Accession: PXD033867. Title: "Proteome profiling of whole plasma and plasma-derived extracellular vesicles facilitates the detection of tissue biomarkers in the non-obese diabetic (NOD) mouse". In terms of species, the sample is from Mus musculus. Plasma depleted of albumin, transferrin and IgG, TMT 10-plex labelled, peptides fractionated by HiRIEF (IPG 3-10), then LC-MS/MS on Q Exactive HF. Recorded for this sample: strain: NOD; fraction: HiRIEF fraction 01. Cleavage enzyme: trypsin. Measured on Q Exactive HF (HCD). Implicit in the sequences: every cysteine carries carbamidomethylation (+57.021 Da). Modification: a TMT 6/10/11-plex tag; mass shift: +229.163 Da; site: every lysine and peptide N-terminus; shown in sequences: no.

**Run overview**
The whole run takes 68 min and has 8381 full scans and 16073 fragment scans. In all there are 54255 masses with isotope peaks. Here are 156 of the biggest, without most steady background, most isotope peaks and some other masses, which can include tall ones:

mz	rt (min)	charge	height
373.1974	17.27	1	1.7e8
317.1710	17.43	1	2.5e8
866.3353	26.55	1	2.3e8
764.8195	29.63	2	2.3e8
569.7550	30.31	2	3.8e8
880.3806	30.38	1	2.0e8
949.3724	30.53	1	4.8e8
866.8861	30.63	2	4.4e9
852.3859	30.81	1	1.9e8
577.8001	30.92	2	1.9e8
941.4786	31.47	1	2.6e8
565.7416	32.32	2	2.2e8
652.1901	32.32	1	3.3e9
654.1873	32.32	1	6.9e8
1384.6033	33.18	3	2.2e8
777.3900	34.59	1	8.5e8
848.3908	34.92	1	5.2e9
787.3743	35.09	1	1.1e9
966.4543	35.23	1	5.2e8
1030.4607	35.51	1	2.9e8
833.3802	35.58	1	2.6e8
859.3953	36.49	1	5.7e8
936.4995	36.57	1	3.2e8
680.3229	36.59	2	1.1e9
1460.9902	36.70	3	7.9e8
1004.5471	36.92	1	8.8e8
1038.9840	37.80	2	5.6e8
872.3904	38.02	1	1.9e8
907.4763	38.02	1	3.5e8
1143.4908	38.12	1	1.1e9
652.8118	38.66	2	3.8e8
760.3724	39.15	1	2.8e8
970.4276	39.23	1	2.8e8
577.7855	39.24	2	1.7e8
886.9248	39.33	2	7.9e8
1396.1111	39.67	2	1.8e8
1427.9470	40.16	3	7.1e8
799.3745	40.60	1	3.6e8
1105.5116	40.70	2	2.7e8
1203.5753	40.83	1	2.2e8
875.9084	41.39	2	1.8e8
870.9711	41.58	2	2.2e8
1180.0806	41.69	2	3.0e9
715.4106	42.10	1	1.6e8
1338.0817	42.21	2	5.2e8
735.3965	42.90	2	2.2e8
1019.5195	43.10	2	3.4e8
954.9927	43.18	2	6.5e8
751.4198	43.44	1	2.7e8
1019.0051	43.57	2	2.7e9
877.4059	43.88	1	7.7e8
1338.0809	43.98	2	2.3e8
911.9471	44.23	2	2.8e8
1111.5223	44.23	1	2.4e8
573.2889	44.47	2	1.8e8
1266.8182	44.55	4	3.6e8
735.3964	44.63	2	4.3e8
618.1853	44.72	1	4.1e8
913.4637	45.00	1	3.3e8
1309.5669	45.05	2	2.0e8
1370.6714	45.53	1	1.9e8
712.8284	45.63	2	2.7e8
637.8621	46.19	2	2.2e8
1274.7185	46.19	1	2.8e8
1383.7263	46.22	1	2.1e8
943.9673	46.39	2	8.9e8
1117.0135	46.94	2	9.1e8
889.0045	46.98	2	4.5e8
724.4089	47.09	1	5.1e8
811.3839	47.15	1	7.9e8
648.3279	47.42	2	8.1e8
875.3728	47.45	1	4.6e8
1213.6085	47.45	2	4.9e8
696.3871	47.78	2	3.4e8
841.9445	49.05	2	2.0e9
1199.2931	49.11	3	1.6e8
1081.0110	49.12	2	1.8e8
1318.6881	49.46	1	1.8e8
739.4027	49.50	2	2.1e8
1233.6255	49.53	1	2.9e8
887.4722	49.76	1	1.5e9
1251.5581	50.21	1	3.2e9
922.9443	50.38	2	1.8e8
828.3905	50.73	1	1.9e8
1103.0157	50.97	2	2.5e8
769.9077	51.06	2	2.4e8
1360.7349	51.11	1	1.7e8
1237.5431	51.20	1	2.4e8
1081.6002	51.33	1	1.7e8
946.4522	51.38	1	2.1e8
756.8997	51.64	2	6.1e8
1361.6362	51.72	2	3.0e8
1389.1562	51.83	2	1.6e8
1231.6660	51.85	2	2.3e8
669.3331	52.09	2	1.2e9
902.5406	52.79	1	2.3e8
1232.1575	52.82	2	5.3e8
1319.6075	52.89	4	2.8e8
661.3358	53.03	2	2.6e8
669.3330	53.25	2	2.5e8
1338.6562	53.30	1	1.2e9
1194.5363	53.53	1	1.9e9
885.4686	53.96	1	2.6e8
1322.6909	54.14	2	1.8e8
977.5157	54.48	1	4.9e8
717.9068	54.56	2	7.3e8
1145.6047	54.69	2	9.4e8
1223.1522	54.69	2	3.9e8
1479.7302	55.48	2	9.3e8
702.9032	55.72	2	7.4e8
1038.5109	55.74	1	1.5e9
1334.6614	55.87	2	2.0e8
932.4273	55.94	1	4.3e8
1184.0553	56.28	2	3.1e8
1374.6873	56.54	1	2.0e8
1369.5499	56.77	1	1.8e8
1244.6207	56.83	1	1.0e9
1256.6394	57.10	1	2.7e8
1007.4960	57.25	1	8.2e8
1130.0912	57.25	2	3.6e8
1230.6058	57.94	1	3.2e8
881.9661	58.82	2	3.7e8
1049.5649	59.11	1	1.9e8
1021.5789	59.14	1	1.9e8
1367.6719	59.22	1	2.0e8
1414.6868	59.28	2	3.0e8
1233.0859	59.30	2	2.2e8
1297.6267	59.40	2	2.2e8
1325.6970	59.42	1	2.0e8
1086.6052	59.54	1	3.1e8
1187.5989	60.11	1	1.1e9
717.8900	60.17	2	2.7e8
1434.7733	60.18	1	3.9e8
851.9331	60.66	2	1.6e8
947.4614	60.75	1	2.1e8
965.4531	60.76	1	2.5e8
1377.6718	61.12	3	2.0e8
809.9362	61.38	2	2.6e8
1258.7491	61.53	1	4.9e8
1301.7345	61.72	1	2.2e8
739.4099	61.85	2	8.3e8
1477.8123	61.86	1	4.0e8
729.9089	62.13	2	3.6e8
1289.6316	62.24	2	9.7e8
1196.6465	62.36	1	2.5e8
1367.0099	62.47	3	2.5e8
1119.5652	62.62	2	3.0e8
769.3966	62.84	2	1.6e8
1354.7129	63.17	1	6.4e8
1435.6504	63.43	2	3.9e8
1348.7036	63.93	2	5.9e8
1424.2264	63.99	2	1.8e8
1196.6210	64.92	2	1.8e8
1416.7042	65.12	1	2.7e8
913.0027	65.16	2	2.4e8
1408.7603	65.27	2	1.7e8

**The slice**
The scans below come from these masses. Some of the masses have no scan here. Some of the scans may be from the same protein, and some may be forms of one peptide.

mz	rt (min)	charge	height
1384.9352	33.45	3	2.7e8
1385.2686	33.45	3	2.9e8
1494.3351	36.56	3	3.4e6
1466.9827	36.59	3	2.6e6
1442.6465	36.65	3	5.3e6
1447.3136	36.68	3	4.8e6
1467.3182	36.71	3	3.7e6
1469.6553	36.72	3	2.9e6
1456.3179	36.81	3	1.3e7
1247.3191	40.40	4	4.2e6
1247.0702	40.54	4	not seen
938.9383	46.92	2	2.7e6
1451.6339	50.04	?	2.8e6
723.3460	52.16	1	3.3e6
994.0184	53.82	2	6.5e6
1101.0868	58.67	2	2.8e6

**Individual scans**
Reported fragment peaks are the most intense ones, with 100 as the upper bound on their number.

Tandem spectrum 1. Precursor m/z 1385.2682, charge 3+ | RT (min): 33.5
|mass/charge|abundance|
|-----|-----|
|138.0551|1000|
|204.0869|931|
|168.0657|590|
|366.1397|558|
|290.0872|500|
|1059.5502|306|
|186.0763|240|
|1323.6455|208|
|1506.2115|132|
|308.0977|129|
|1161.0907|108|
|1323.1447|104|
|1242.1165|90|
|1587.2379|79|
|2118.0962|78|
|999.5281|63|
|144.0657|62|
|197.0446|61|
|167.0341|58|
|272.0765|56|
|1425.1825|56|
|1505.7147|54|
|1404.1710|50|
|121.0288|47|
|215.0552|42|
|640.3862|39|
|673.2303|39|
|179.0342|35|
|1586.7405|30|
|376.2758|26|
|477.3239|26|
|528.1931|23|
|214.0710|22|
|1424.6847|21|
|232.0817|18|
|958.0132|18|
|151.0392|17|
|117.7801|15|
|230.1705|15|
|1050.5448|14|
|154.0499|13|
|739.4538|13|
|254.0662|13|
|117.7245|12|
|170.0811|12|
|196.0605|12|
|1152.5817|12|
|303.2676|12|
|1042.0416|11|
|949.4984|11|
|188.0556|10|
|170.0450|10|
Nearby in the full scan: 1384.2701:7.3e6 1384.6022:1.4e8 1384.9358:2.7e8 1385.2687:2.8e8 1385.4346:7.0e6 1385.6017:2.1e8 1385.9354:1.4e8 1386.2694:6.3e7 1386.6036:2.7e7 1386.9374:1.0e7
Labelled peaks: nothing assigned
Peptide call: unknown

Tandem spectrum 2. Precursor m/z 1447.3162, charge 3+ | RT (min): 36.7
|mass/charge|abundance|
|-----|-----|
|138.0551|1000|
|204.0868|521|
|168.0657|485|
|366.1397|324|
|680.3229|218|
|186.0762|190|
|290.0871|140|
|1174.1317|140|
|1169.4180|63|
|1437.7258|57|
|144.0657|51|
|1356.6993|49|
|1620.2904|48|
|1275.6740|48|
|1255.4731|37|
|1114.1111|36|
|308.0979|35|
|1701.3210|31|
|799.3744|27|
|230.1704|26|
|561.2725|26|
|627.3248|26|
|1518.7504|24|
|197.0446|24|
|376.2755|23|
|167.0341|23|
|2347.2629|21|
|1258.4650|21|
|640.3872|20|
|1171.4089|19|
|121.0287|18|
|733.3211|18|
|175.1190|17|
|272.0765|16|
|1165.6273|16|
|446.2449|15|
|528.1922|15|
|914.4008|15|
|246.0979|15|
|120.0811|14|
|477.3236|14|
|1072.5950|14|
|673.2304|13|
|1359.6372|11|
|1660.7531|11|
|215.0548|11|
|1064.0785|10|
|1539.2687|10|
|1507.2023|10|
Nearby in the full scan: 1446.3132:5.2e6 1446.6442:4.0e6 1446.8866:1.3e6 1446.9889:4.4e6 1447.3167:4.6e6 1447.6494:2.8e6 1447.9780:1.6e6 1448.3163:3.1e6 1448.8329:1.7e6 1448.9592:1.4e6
Labelled peaks: 376.2755 [y1]; 477.3236 [y2]; 640.3872 [y3]; 138.0551 [HexNAc fragment oxonium]; 144.0657 [HexNAc fragment oxonium]; 168.0657 [HexNAc-2H2O oxonium]; 186.0762 [HexNAc-H2O oxonium]; 204.0868 [HexNAc oxonium]; 290.0871 [NeuGc-H2O oxonium]; 308.0979 [NeuGc oxonium]; 366.1397 [HexHexNAc oxonium]; 528.1922 [Hex2HexNAc oxonium]; 1072.5950 [Y0 2+]; 1174.1317 [Y1 2+]; 1275.6740 [Y2 2+]; 1356.6993 [Y3 2+]; 1437.7258 [Y4 2+]; 1518.7504 [Y5 2+]; 2347.2629 [Y1]; 120.0811 [immonium F]; 230.1704 [tag ion]
Peptide call: TIEQERN[+2195.7357]ASFVYTK, 0.90
Source protein: Murinoglobulin-1 (Mug1, P28665)

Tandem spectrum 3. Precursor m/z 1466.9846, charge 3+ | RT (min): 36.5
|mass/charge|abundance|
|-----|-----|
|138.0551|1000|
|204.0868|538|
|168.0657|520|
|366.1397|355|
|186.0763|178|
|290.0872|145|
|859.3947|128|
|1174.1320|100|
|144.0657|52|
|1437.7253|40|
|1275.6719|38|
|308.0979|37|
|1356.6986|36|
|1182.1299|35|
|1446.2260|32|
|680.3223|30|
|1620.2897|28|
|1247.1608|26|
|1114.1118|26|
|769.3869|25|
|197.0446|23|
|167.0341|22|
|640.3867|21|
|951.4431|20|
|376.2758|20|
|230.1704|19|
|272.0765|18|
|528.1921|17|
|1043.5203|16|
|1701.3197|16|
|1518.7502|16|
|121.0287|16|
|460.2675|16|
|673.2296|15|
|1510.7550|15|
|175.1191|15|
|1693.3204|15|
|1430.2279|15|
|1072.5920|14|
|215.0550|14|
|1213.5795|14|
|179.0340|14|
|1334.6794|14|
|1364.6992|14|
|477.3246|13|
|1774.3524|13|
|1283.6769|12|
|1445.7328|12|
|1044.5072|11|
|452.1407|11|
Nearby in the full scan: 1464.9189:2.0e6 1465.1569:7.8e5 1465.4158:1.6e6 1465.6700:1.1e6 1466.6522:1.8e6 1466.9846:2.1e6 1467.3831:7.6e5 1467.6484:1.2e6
Labelled peaks: 376.2758 [y1]; 477.3246 [y2]; 640.3867 [y3]; 138.0551 [HexNAc fragment oxonium]; 144.0657 [HexNAc fragment oxonium]; 168.0657 [HexNAc-2H2O oxonium]; 186.0763 [HexNAc-H2O oxonium]; 204.0868 [HexNAc oxonium]; 290.0872 [NeuGc-H2O oxonium]; 308.0979 [NeuGc oxonium]; 366.1397 [HexHexNAc oxonium]; 528.1921 [Hex2HexNAc oxonium]; 1072.5920 [Y0 2+]; 1174.1320 [Y1 2+]; 1275.6719 [Y2 2+]; 1356.6986 [Y3 2+]; 1437.7253 [Y4 2+]; 1518.7502 [Y5 2+]; 230.1704 [tag ion]
Peptide call: TIEQERNASFVYTK plus an N-glycan near 2254 Da; its composition is open, taking the precursor as the M+1 isotope peak, 0.90
Source protein: Murinoglobulin-1 (Mug1, P28665)

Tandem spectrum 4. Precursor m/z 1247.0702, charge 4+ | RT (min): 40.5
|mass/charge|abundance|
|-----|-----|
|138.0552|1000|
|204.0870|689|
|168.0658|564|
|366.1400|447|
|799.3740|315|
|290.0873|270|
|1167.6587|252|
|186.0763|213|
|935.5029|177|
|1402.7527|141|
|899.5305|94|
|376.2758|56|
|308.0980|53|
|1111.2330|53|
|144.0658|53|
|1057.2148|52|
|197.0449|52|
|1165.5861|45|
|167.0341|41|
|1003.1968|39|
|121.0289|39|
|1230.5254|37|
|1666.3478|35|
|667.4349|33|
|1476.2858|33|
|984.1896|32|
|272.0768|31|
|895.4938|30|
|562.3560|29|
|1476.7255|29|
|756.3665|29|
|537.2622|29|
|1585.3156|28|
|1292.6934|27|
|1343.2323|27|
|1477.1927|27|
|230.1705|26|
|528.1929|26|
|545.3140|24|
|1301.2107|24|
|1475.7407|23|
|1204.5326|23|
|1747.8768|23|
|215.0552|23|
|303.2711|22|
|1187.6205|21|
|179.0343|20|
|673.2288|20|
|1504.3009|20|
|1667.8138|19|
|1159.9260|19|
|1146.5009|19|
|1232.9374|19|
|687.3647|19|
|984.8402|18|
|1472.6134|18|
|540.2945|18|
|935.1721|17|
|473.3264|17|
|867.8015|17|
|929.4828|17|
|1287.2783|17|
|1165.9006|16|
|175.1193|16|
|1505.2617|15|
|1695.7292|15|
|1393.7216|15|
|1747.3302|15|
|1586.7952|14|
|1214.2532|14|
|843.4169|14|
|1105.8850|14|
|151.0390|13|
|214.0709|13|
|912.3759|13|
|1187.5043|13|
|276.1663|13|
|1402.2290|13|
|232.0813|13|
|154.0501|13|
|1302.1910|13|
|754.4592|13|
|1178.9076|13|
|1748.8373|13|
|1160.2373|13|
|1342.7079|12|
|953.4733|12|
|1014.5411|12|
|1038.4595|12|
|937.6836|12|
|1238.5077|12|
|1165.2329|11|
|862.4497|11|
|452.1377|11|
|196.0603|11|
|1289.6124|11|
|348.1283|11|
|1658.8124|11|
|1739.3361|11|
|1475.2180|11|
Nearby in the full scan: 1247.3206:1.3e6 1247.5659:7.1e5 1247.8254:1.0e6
Labelled peaks: nothing assigned
Peptide call: no peptide assigned

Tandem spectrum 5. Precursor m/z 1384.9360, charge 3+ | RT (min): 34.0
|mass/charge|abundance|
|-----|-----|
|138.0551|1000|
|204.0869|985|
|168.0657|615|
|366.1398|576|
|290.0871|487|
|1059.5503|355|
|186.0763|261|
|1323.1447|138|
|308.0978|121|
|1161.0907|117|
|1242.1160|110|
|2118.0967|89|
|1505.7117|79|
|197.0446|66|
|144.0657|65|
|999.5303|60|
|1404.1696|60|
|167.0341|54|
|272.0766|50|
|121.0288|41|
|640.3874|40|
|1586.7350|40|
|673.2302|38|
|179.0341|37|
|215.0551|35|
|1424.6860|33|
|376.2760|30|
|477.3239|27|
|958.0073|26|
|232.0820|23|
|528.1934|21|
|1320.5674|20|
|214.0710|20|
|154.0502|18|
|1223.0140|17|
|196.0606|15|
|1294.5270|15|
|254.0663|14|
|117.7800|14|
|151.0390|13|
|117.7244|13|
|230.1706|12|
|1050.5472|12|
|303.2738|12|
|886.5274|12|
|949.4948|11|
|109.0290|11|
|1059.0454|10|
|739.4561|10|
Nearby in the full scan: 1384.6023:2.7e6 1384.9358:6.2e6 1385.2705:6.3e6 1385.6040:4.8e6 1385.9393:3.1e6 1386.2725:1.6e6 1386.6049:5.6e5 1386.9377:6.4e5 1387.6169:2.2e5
Labelled peaks: nothing assigned
Peptide call: none found

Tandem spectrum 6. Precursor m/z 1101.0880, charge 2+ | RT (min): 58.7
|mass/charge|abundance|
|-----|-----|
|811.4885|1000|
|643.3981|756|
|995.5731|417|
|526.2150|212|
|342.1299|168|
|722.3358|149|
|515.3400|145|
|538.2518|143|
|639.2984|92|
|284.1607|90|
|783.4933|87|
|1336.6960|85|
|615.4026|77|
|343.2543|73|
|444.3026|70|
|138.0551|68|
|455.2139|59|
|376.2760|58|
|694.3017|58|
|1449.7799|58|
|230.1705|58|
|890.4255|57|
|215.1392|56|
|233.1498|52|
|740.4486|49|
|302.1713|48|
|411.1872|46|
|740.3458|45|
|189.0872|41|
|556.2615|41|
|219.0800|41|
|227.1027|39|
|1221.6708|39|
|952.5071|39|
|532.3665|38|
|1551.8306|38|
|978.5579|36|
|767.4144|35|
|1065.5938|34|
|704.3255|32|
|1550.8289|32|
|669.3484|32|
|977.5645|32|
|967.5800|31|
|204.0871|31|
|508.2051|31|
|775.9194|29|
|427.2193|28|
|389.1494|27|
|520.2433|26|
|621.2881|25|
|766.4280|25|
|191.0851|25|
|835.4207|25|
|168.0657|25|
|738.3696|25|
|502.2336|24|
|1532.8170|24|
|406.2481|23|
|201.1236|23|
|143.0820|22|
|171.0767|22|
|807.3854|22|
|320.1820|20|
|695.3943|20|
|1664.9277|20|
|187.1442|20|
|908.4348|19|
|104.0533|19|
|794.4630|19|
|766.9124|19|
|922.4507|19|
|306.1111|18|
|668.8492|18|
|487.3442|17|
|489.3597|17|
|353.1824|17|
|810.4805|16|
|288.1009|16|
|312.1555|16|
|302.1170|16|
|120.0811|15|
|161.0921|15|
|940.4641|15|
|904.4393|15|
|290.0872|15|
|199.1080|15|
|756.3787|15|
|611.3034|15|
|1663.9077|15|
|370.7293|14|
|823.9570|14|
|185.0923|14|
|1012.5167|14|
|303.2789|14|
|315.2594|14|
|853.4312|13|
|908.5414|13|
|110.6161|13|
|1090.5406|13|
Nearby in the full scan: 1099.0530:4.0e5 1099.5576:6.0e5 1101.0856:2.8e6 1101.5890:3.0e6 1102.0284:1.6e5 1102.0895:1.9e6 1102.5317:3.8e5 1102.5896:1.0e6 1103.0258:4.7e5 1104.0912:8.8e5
Labelled peaks: 233.1498 [y2]; 320.1820 [y3]; 538.2518 [y5]; 343.2543 [b1]; 444.3026 [b2]; 515.3400 [b3]; 643.3981 [b4]; 740.4486 [b5]; 811.4885 [b6]; 908.5414 [b7]; 995.5731 [b8]; 1221.6708 [b10]; 1336.6960 [b11]; 1449.7799 [b12]; 1550.8289 [b13]; 1663.9077 [b14]; 215.1392 [y2-H2O]; 302.1713 [y3-H2O]; 520.2433 [y5-H2O]; 794.4630 [b6-NH3]; 977.5645 [b8-H2O]; 1532.8170 [b13-H2O]; 315.2594 [a1]; 487.3442 [a3]; 615.4026 [a4]; 783.4933 [a6]; 967.5800 [a8]; 161.0921 [int. ST-CO]; 171.0767 [int. ST-H2O]; 185.0923 [int. PS]; 189.0872 [int. ST]; 191.0851 [int. SM-CO]; 199.1080 [int. PE-CO]; 201.1236 [int. LS]; 219.0800 [int. SM]; 227.1027 [int. PE]; 288.1009 [int. SMS-H2O]; 306.1111 [int. SMS]; 342.1299 [int. PED]; 353.1824 [int. PAPS]; 411.1872 [int. PSPE]; 455.2139 [int. PEDL]; 526.2150 [int. PSPED]; 556.2615 [int. PEDLT]; 639.2984 [int. PSPEDL]; 669.3484 [int. PEDLTL]; 104.0533 [immonium M]; 230.1705 [tag ion]; 1551.8306 [b13 iso1]
Peptide call: LTAQPAPSPEDLTLSMSTI, 0.99
Source protein: Murinoglobulin-1 (Mug1, P28665)

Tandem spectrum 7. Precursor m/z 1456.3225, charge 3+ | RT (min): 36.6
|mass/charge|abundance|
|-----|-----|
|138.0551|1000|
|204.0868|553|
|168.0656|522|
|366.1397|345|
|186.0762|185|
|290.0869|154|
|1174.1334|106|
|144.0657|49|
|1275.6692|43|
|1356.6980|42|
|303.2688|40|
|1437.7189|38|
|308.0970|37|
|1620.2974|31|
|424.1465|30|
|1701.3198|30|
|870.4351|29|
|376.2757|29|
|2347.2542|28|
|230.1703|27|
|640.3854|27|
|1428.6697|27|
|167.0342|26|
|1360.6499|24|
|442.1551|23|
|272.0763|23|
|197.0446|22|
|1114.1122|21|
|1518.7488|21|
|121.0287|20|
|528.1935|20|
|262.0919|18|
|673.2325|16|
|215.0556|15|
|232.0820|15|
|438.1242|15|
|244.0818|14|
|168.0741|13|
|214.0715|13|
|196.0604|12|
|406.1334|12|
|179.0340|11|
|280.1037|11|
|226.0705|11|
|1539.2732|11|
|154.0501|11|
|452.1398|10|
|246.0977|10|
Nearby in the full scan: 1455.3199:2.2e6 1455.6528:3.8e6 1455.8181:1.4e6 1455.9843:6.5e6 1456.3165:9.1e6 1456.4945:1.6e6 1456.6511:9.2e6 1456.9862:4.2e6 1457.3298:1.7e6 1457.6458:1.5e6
Labelled peaks: nothing assigned
Peptide call: not identified

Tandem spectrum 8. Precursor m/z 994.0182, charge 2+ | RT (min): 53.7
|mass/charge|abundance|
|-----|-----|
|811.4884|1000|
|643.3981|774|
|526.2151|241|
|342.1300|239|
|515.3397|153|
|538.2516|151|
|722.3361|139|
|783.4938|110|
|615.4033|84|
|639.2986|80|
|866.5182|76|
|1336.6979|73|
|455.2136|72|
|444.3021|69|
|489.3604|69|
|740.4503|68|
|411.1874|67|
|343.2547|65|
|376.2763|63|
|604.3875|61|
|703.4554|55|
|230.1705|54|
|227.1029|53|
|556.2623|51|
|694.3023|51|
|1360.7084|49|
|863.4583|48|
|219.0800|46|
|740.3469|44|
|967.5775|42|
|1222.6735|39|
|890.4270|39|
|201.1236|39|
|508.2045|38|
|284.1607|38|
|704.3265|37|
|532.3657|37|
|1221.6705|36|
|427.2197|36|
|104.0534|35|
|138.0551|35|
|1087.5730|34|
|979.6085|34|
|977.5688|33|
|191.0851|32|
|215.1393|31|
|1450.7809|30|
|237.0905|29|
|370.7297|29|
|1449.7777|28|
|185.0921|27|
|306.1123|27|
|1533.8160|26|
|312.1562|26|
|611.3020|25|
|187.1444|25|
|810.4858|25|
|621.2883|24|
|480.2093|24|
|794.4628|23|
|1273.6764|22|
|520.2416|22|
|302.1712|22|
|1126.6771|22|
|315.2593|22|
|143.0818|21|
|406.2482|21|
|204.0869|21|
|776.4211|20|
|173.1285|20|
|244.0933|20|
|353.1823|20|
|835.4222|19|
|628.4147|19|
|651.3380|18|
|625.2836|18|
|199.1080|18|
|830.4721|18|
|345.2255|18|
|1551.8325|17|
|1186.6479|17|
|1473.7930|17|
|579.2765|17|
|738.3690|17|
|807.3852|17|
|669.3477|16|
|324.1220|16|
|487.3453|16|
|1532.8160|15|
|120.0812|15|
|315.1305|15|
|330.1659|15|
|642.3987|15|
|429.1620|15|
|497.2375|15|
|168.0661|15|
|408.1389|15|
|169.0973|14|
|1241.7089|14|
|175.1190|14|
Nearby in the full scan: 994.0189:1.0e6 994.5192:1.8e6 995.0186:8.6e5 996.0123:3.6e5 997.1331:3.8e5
Relative to scan 6, the neutral mass is about 214.14 Da lighter. Recurring here: scan 6's b2, b3, b4, b5, b6, b10, b11 and b12.
Labelled peaks: 237.0905 [y2]; 324.1220 [y3]; 538.2516 [y5]; 651.3380 [y6]; 343.2547 [b1]; 444.3021 [b2]; 515.3397 [b3]; 643.3981 [b4]; 740.4503 [b5]; 811.4884 [b6]; 1221.6705 [b10]; 1336.6979 [b11]; 1449.7777 [b12]; 219.0800 [y2-H2O]; 306.1123 [y3-H2O]; 520.2416 [y5-H2O]; 794.4628 [b6-NH3]; 977.5688 [b8-H2O]; 1532.8160 [b13-H2O]; 315.2593 [a1]; 487.3453 [a3]; 615.4033 [a4]; 783.4938 [a6]; 169.0973 [int. PA]; 173.1285 [int. LS-CO]; 185.0921 [int. PS]; 187.1444 [int. LT-CO]; 199.1080 [int. PE-CO]; 201.1236 [int. LS]; 215.1393 [int. LT]; 227.1029 [int. PE]; 284.1607 [int. TLS-H2O]; 302.1712 [int. TLS]; 312.1562 [int. DLT-H2O]; 330.1659 [int. DLT]; 342.1300 [int. PED]; 353.1823 [int. PAPS]; 411.1874 [int. PSPE]; 429.1620 [int. SPED]; 455.2136 [int. PEDL]; 526.2151 [int. PSPED]; 556.2623 [int. PEDLT]; 579.2765 [int. PAPSPE]; 639.2986 [int. PSPEDL]; 669.3477 [int. PEDLTL]; 104.0534 [immonium M]; 230.1705 [tag ion]; 1222.6735 [b10 iso1]; 1450.7809 [b12 iso1]; 1533.8160 [b13-H2O iso1]
Peptide call: LTAQPAPSPEDLTLSMS, 0.99
Source protein: Murinoglobulin-1 (Mug1, P28665)

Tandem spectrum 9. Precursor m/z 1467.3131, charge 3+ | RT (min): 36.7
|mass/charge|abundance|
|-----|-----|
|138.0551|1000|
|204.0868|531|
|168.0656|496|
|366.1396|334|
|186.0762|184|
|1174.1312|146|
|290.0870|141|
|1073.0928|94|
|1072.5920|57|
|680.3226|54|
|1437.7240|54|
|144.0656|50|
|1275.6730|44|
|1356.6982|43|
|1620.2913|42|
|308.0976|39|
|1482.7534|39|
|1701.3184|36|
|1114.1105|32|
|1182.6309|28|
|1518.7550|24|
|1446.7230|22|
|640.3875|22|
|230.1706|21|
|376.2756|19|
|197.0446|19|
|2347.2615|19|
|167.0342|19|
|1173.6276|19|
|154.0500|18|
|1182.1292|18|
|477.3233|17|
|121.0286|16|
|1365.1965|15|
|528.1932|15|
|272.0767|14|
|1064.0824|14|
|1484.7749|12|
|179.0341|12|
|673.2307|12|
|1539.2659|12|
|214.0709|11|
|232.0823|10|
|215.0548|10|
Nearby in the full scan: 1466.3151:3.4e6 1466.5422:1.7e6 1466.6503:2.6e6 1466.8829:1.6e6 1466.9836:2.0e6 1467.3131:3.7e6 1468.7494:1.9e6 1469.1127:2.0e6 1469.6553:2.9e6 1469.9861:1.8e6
Labelled peaks: 376.2756 [y1]; 477.3233 [y2]; 640.3875 [y3]; 138.0551 [HexNAc fragment oxonium]; 144.0656 [HexNAc fragment oxonium]; 168.0656 [HexNAc-2H2O oxonium]; 186.0762 [HexNAc-H2O oxonium]; 204.0868 [HexNAc oxonium]; 290.0870 [NeuGc-H2O oxonium]; 308.0976 [NeuGc oxonium]; 366.1396 [HexHexNAc oxonium]; 528.1932 [Hex2HexNAc oxonium]; 1072.5920 [Y0 2+]; 1174.1312 [Y1 2+]; 1275.6730 [Y2 2+]; 1356.6982 [Y3 2+]; 1437.7240 [Y4 2+]; 1518.7550 [Y5 2+]; 2347.2615 [Y1]; 230.1706 [tag ion]; 1073.0928 [Y0 2+ iso1]
Peptide call: TIEQERNASFVYTK plus an N-glycan near 2254 Da; its composition is open, taking the precursor as the M+2 isotope peak, 0.90
Source protein: Murinoglobulin-1 (Mug1, P28665)

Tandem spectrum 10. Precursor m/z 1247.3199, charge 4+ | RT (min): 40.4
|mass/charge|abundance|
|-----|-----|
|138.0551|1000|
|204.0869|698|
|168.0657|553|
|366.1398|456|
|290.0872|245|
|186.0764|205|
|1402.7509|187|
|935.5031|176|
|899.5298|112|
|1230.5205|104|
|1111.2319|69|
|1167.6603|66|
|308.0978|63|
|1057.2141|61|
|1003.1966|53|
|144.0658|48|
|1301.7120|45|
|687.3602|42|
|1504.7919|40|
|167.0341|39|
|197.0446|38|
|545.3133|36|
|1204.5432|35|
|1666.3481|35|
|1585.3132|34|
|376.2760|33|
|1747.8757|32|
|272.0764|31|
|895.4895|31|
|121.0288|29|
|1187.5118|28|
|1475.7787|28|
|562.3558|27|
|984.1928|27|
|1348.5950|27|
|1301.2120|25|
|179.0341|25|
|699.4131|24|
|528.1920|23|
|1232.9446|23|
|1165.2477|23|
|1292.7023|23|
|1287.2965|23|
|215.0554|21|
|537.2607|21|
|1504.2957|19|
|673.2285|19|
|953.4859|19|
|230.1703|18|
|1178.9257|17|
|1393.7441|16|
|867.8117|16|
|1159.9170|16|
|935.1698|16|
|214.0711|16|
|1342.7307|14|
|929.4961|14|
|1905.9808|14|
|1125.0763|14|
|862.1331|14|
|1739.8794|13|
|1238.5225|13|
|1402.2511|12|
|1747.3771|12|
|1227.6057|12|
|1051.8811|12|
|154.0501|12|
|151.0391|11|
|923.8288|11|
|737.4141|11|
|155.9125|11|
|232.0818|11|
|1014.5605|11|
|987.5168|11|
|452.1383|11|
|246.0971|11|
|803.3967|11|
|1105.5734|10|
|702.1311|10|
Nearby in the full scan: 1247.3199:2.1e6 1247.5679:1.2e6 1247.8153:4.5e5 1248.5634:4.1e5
Labelled peaks: nothing assigned
Peptide call: no reliable match

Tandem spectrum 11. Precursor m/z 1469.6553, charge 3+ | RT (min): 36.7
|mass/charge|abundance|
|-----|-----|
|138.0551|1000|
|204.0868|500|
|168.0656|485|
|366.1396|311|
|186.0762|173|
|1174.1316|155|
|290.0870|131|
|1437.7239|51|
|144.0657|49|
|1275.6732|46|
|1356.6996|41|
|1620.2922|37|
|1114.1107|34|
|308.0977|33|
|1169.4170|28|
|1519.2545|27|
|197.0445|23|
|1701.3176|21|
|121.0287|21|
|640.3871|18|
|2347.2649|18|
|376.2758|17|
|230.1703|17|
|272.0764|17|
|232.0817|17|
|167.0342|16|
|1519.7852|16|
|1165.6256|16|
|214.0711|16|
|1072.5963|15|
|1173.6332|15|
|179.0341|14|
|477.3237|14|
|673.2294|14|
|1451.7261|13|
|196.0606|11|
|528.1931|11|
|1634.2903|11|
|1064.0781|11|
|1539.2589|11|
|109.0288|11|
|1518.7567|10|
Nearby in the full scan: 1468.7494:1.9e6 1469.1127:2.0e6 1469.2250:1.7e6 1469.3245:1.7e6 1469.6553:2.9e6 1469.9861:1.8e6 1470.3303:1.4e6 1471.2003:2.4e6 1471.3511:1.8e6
Labelled peaks: 376.2758 [y1]; 477.3237 [y2]; 640.3871 [y3]; 138.0551 [HexNAc fragment oxonium]; 144.0657 [HexNAc fragment oxonium]; 168.0656 [HexNAc-2H2O oxonium]; 186.0762 [HexNAc-H2O oxonium]; 204.0868 [HexNAc oxonium]; 290.0870 [NeuGc-H2O oxonium]; 308.0977 [NeuGc oxonium]; 366.1396 [HexHexNAc oxonium]; 528.1931 [Hex2HexNAc oxonium]; 1072.5963 [Y0 2+]; 1174.1316 [Y1 2+]; 1275.6732 [Y2 2+]; 1356.6996 [Y3 2+]; 1437.7239 [Y4 2+]; 1518.7567 [Y5 2+]; 2347.2649 [Y1]; 230.1703 [tag ion]; 1519.2545 [Y5 2+ iso1]
Peptide call: TIEQERNASFVYTK plus an N-glycan near 2262 Da; its composition is open, taking the precursor as the M+1 isotope peak, 0.90
Source protein: Murinoglobulin-1 (Mug1, P28665)

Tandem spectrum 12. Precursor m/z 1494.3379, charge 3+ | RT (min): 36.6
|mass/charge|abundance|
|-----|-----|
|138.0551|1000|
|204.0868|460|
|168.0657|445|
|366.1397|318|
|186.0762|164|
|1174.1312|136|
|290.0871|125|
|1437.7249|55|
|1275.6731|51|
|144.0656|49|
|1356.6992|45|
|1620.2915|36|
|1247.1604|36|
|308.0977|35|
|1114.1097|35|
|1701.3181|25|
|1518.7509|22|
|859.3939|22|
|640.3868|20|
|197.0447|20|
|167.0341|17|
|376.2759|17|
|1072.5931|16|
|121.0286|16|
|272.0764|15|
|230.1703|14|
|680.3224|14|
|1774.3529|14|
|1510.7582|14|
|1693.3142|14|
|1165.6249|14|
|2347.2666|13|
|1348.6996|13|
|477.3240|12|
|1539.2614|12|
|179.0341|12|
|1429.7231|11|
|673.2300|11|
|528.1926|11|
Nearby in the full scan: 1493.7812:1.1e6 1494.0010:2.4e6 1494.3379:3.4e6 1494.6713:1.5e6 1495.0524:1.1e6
Labelled peaks: 376.2759 [y1]; 477.3240 [y2]; 640.3868 [y3]; 138.0551 [HexNAc fragment oxonium]; 144.0656 [HexNAc fragment oxonium]; 168.0657 [HexNAc-2H2O oxonium]; 186.0762 [HexNAc-H2O oxonium]; 204.0868 [HexNAc oxonium]; 366.1397 [HexHexNAc oxonium]; 528.1926 [Hex2HexNAc oxonium]; 1072.5931 [Y0 2+]; 1174.1312 [Y1 2+]; 1247.1604 [Y1+Fuc 2+]; 1275.6731 [Y2 2+]; 1348.6996 [Y2+Fuc 2+]; 1356.6992 [Y3 2+]; 1437.7249 [Y4 2+]; 1518.7509 [Y5 2+]; 2347.2666 [Y1]; 230.1703 [tag ion]
Peptide call: TIEQERNASFVYTK with an N-glycan of about 2337 Da, composition not settled, 0.90
Source protein: Murinoglobulin-1 (Mug1, P28665)

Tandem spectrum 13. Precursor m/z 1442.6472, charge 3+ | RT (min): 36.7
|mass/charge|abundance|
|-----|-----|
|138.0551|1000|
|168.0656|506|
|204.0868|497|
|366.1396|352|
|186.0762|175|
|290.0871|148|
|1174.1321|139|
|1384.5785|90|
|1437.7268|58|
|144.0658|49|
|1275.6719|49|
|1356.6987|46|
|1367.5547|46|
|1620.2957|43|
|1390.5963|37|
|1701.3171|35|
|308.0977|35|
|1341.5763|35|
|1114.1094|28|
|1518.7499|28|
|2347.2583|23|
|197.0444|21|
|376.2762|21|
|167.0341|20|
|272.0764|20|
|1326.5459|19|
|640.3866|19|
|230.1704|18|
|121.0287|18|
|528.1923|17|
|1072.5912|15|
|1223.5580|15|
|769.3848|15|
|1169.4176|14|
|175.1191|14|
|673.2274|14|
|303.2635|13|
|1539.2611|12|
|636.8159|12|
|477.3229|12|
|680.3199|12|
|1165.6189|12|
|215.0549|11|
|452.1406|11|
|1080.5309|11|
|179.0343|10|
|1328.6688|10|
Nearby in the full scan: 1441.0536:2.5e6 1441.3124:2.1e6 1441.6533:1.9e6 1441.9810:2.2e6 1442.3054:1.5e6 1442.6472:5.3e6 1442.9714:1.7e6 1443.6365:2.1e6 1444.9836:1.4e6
Labelled peaks: 376.2762 [y1]; 477.3229 [y2]; 640.3866 [y3]; 138.0551 [HexNAc fragment oxonium]; 144.0658 [HexNAc fragment oxonium]; 168.0656 [HexNAc-2H2O oxonium]; 186.0762 [HexNAc-H2O oxonium]; 204.0868 [HexNAc oxonium]; 290.0871 [NeuGc-H2O oxonium]; 308.0977 [NeuGc oxonium]; 366.1396 [HexHexNAc oxonium]; 528.1923 [Hex2HexNAc oxonium]; 1072.5912 [Y0 2+]; 1174.1321 [Y1 2+]; 1275.6719 [Y2 2+]; 1356.6987 [Y3 2+]; 1437.7268 [Y4 2+]; 1518.7499 [Y5 2+]; 2347.2583 [Y1]; 230.1704 [tag ion]
Peptide call: TIEQERNASFVYTK with an N-glycan of about 2180 Da, composition not settled, taking the precursor as the M+2 isotope peak, 0.90
Source protein: Murinoglobulin-1 (Mug1, P28665)

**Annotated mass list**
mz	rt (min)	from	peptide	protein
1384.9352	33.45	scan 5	unknown	-
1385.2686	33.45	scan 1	unknown	-
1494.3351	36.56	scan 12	TIEQERNASFVYTK, glycosylated (about 2337 Da of glycan, composition uncertain)	Mug1
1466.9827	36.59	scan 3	TIEQERNASFVYTK, glycosylated (about 2254 Da of glycan, composition uncertain), taking the precursor as the M+1 isotope peak	Mug1
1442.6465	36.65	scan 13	TIEQERNASFVYTK carrying about 2180 Da of N-glycan of unsettled composition, taking the precursor as the M+2 isotope peak	Mug1
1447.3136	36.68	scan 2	TIEQERN[+2195.7357]ASFVYTK	Mug1
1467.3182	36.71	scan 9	TIEQERNASFVYTK with an N-glycan of about 2254 Da, composition not settled, taking the precursor as the M+2 isotope peak	Mug1
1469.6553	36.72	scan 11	TIEQERNASFVYTK, glycosylated (about 2262 Da of glycan, composition uncertain), taking the precursor as the M+1 isotope peak	Mug1
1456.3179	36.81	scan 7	unknown	-
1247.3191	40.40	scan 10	unknown	-
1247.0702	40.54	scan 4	unknown	-
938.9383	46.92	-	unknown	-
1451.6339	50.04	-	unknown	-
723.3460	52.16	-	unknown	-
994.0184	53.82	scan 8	LTAQPAPSPEDLTLSMS	Mug1
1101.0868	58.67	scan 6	LTAQPAPSPEDLTLSMSTI	Mug1

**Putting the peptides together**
- Scans 2, 3, 6, 8, 9, 11, 12 and 13: 3 peptides of Murinoglobulin-1 (Mug1, P28665). These scans cover residues 1136-1149 and 1219-1237 of its 1476 residues.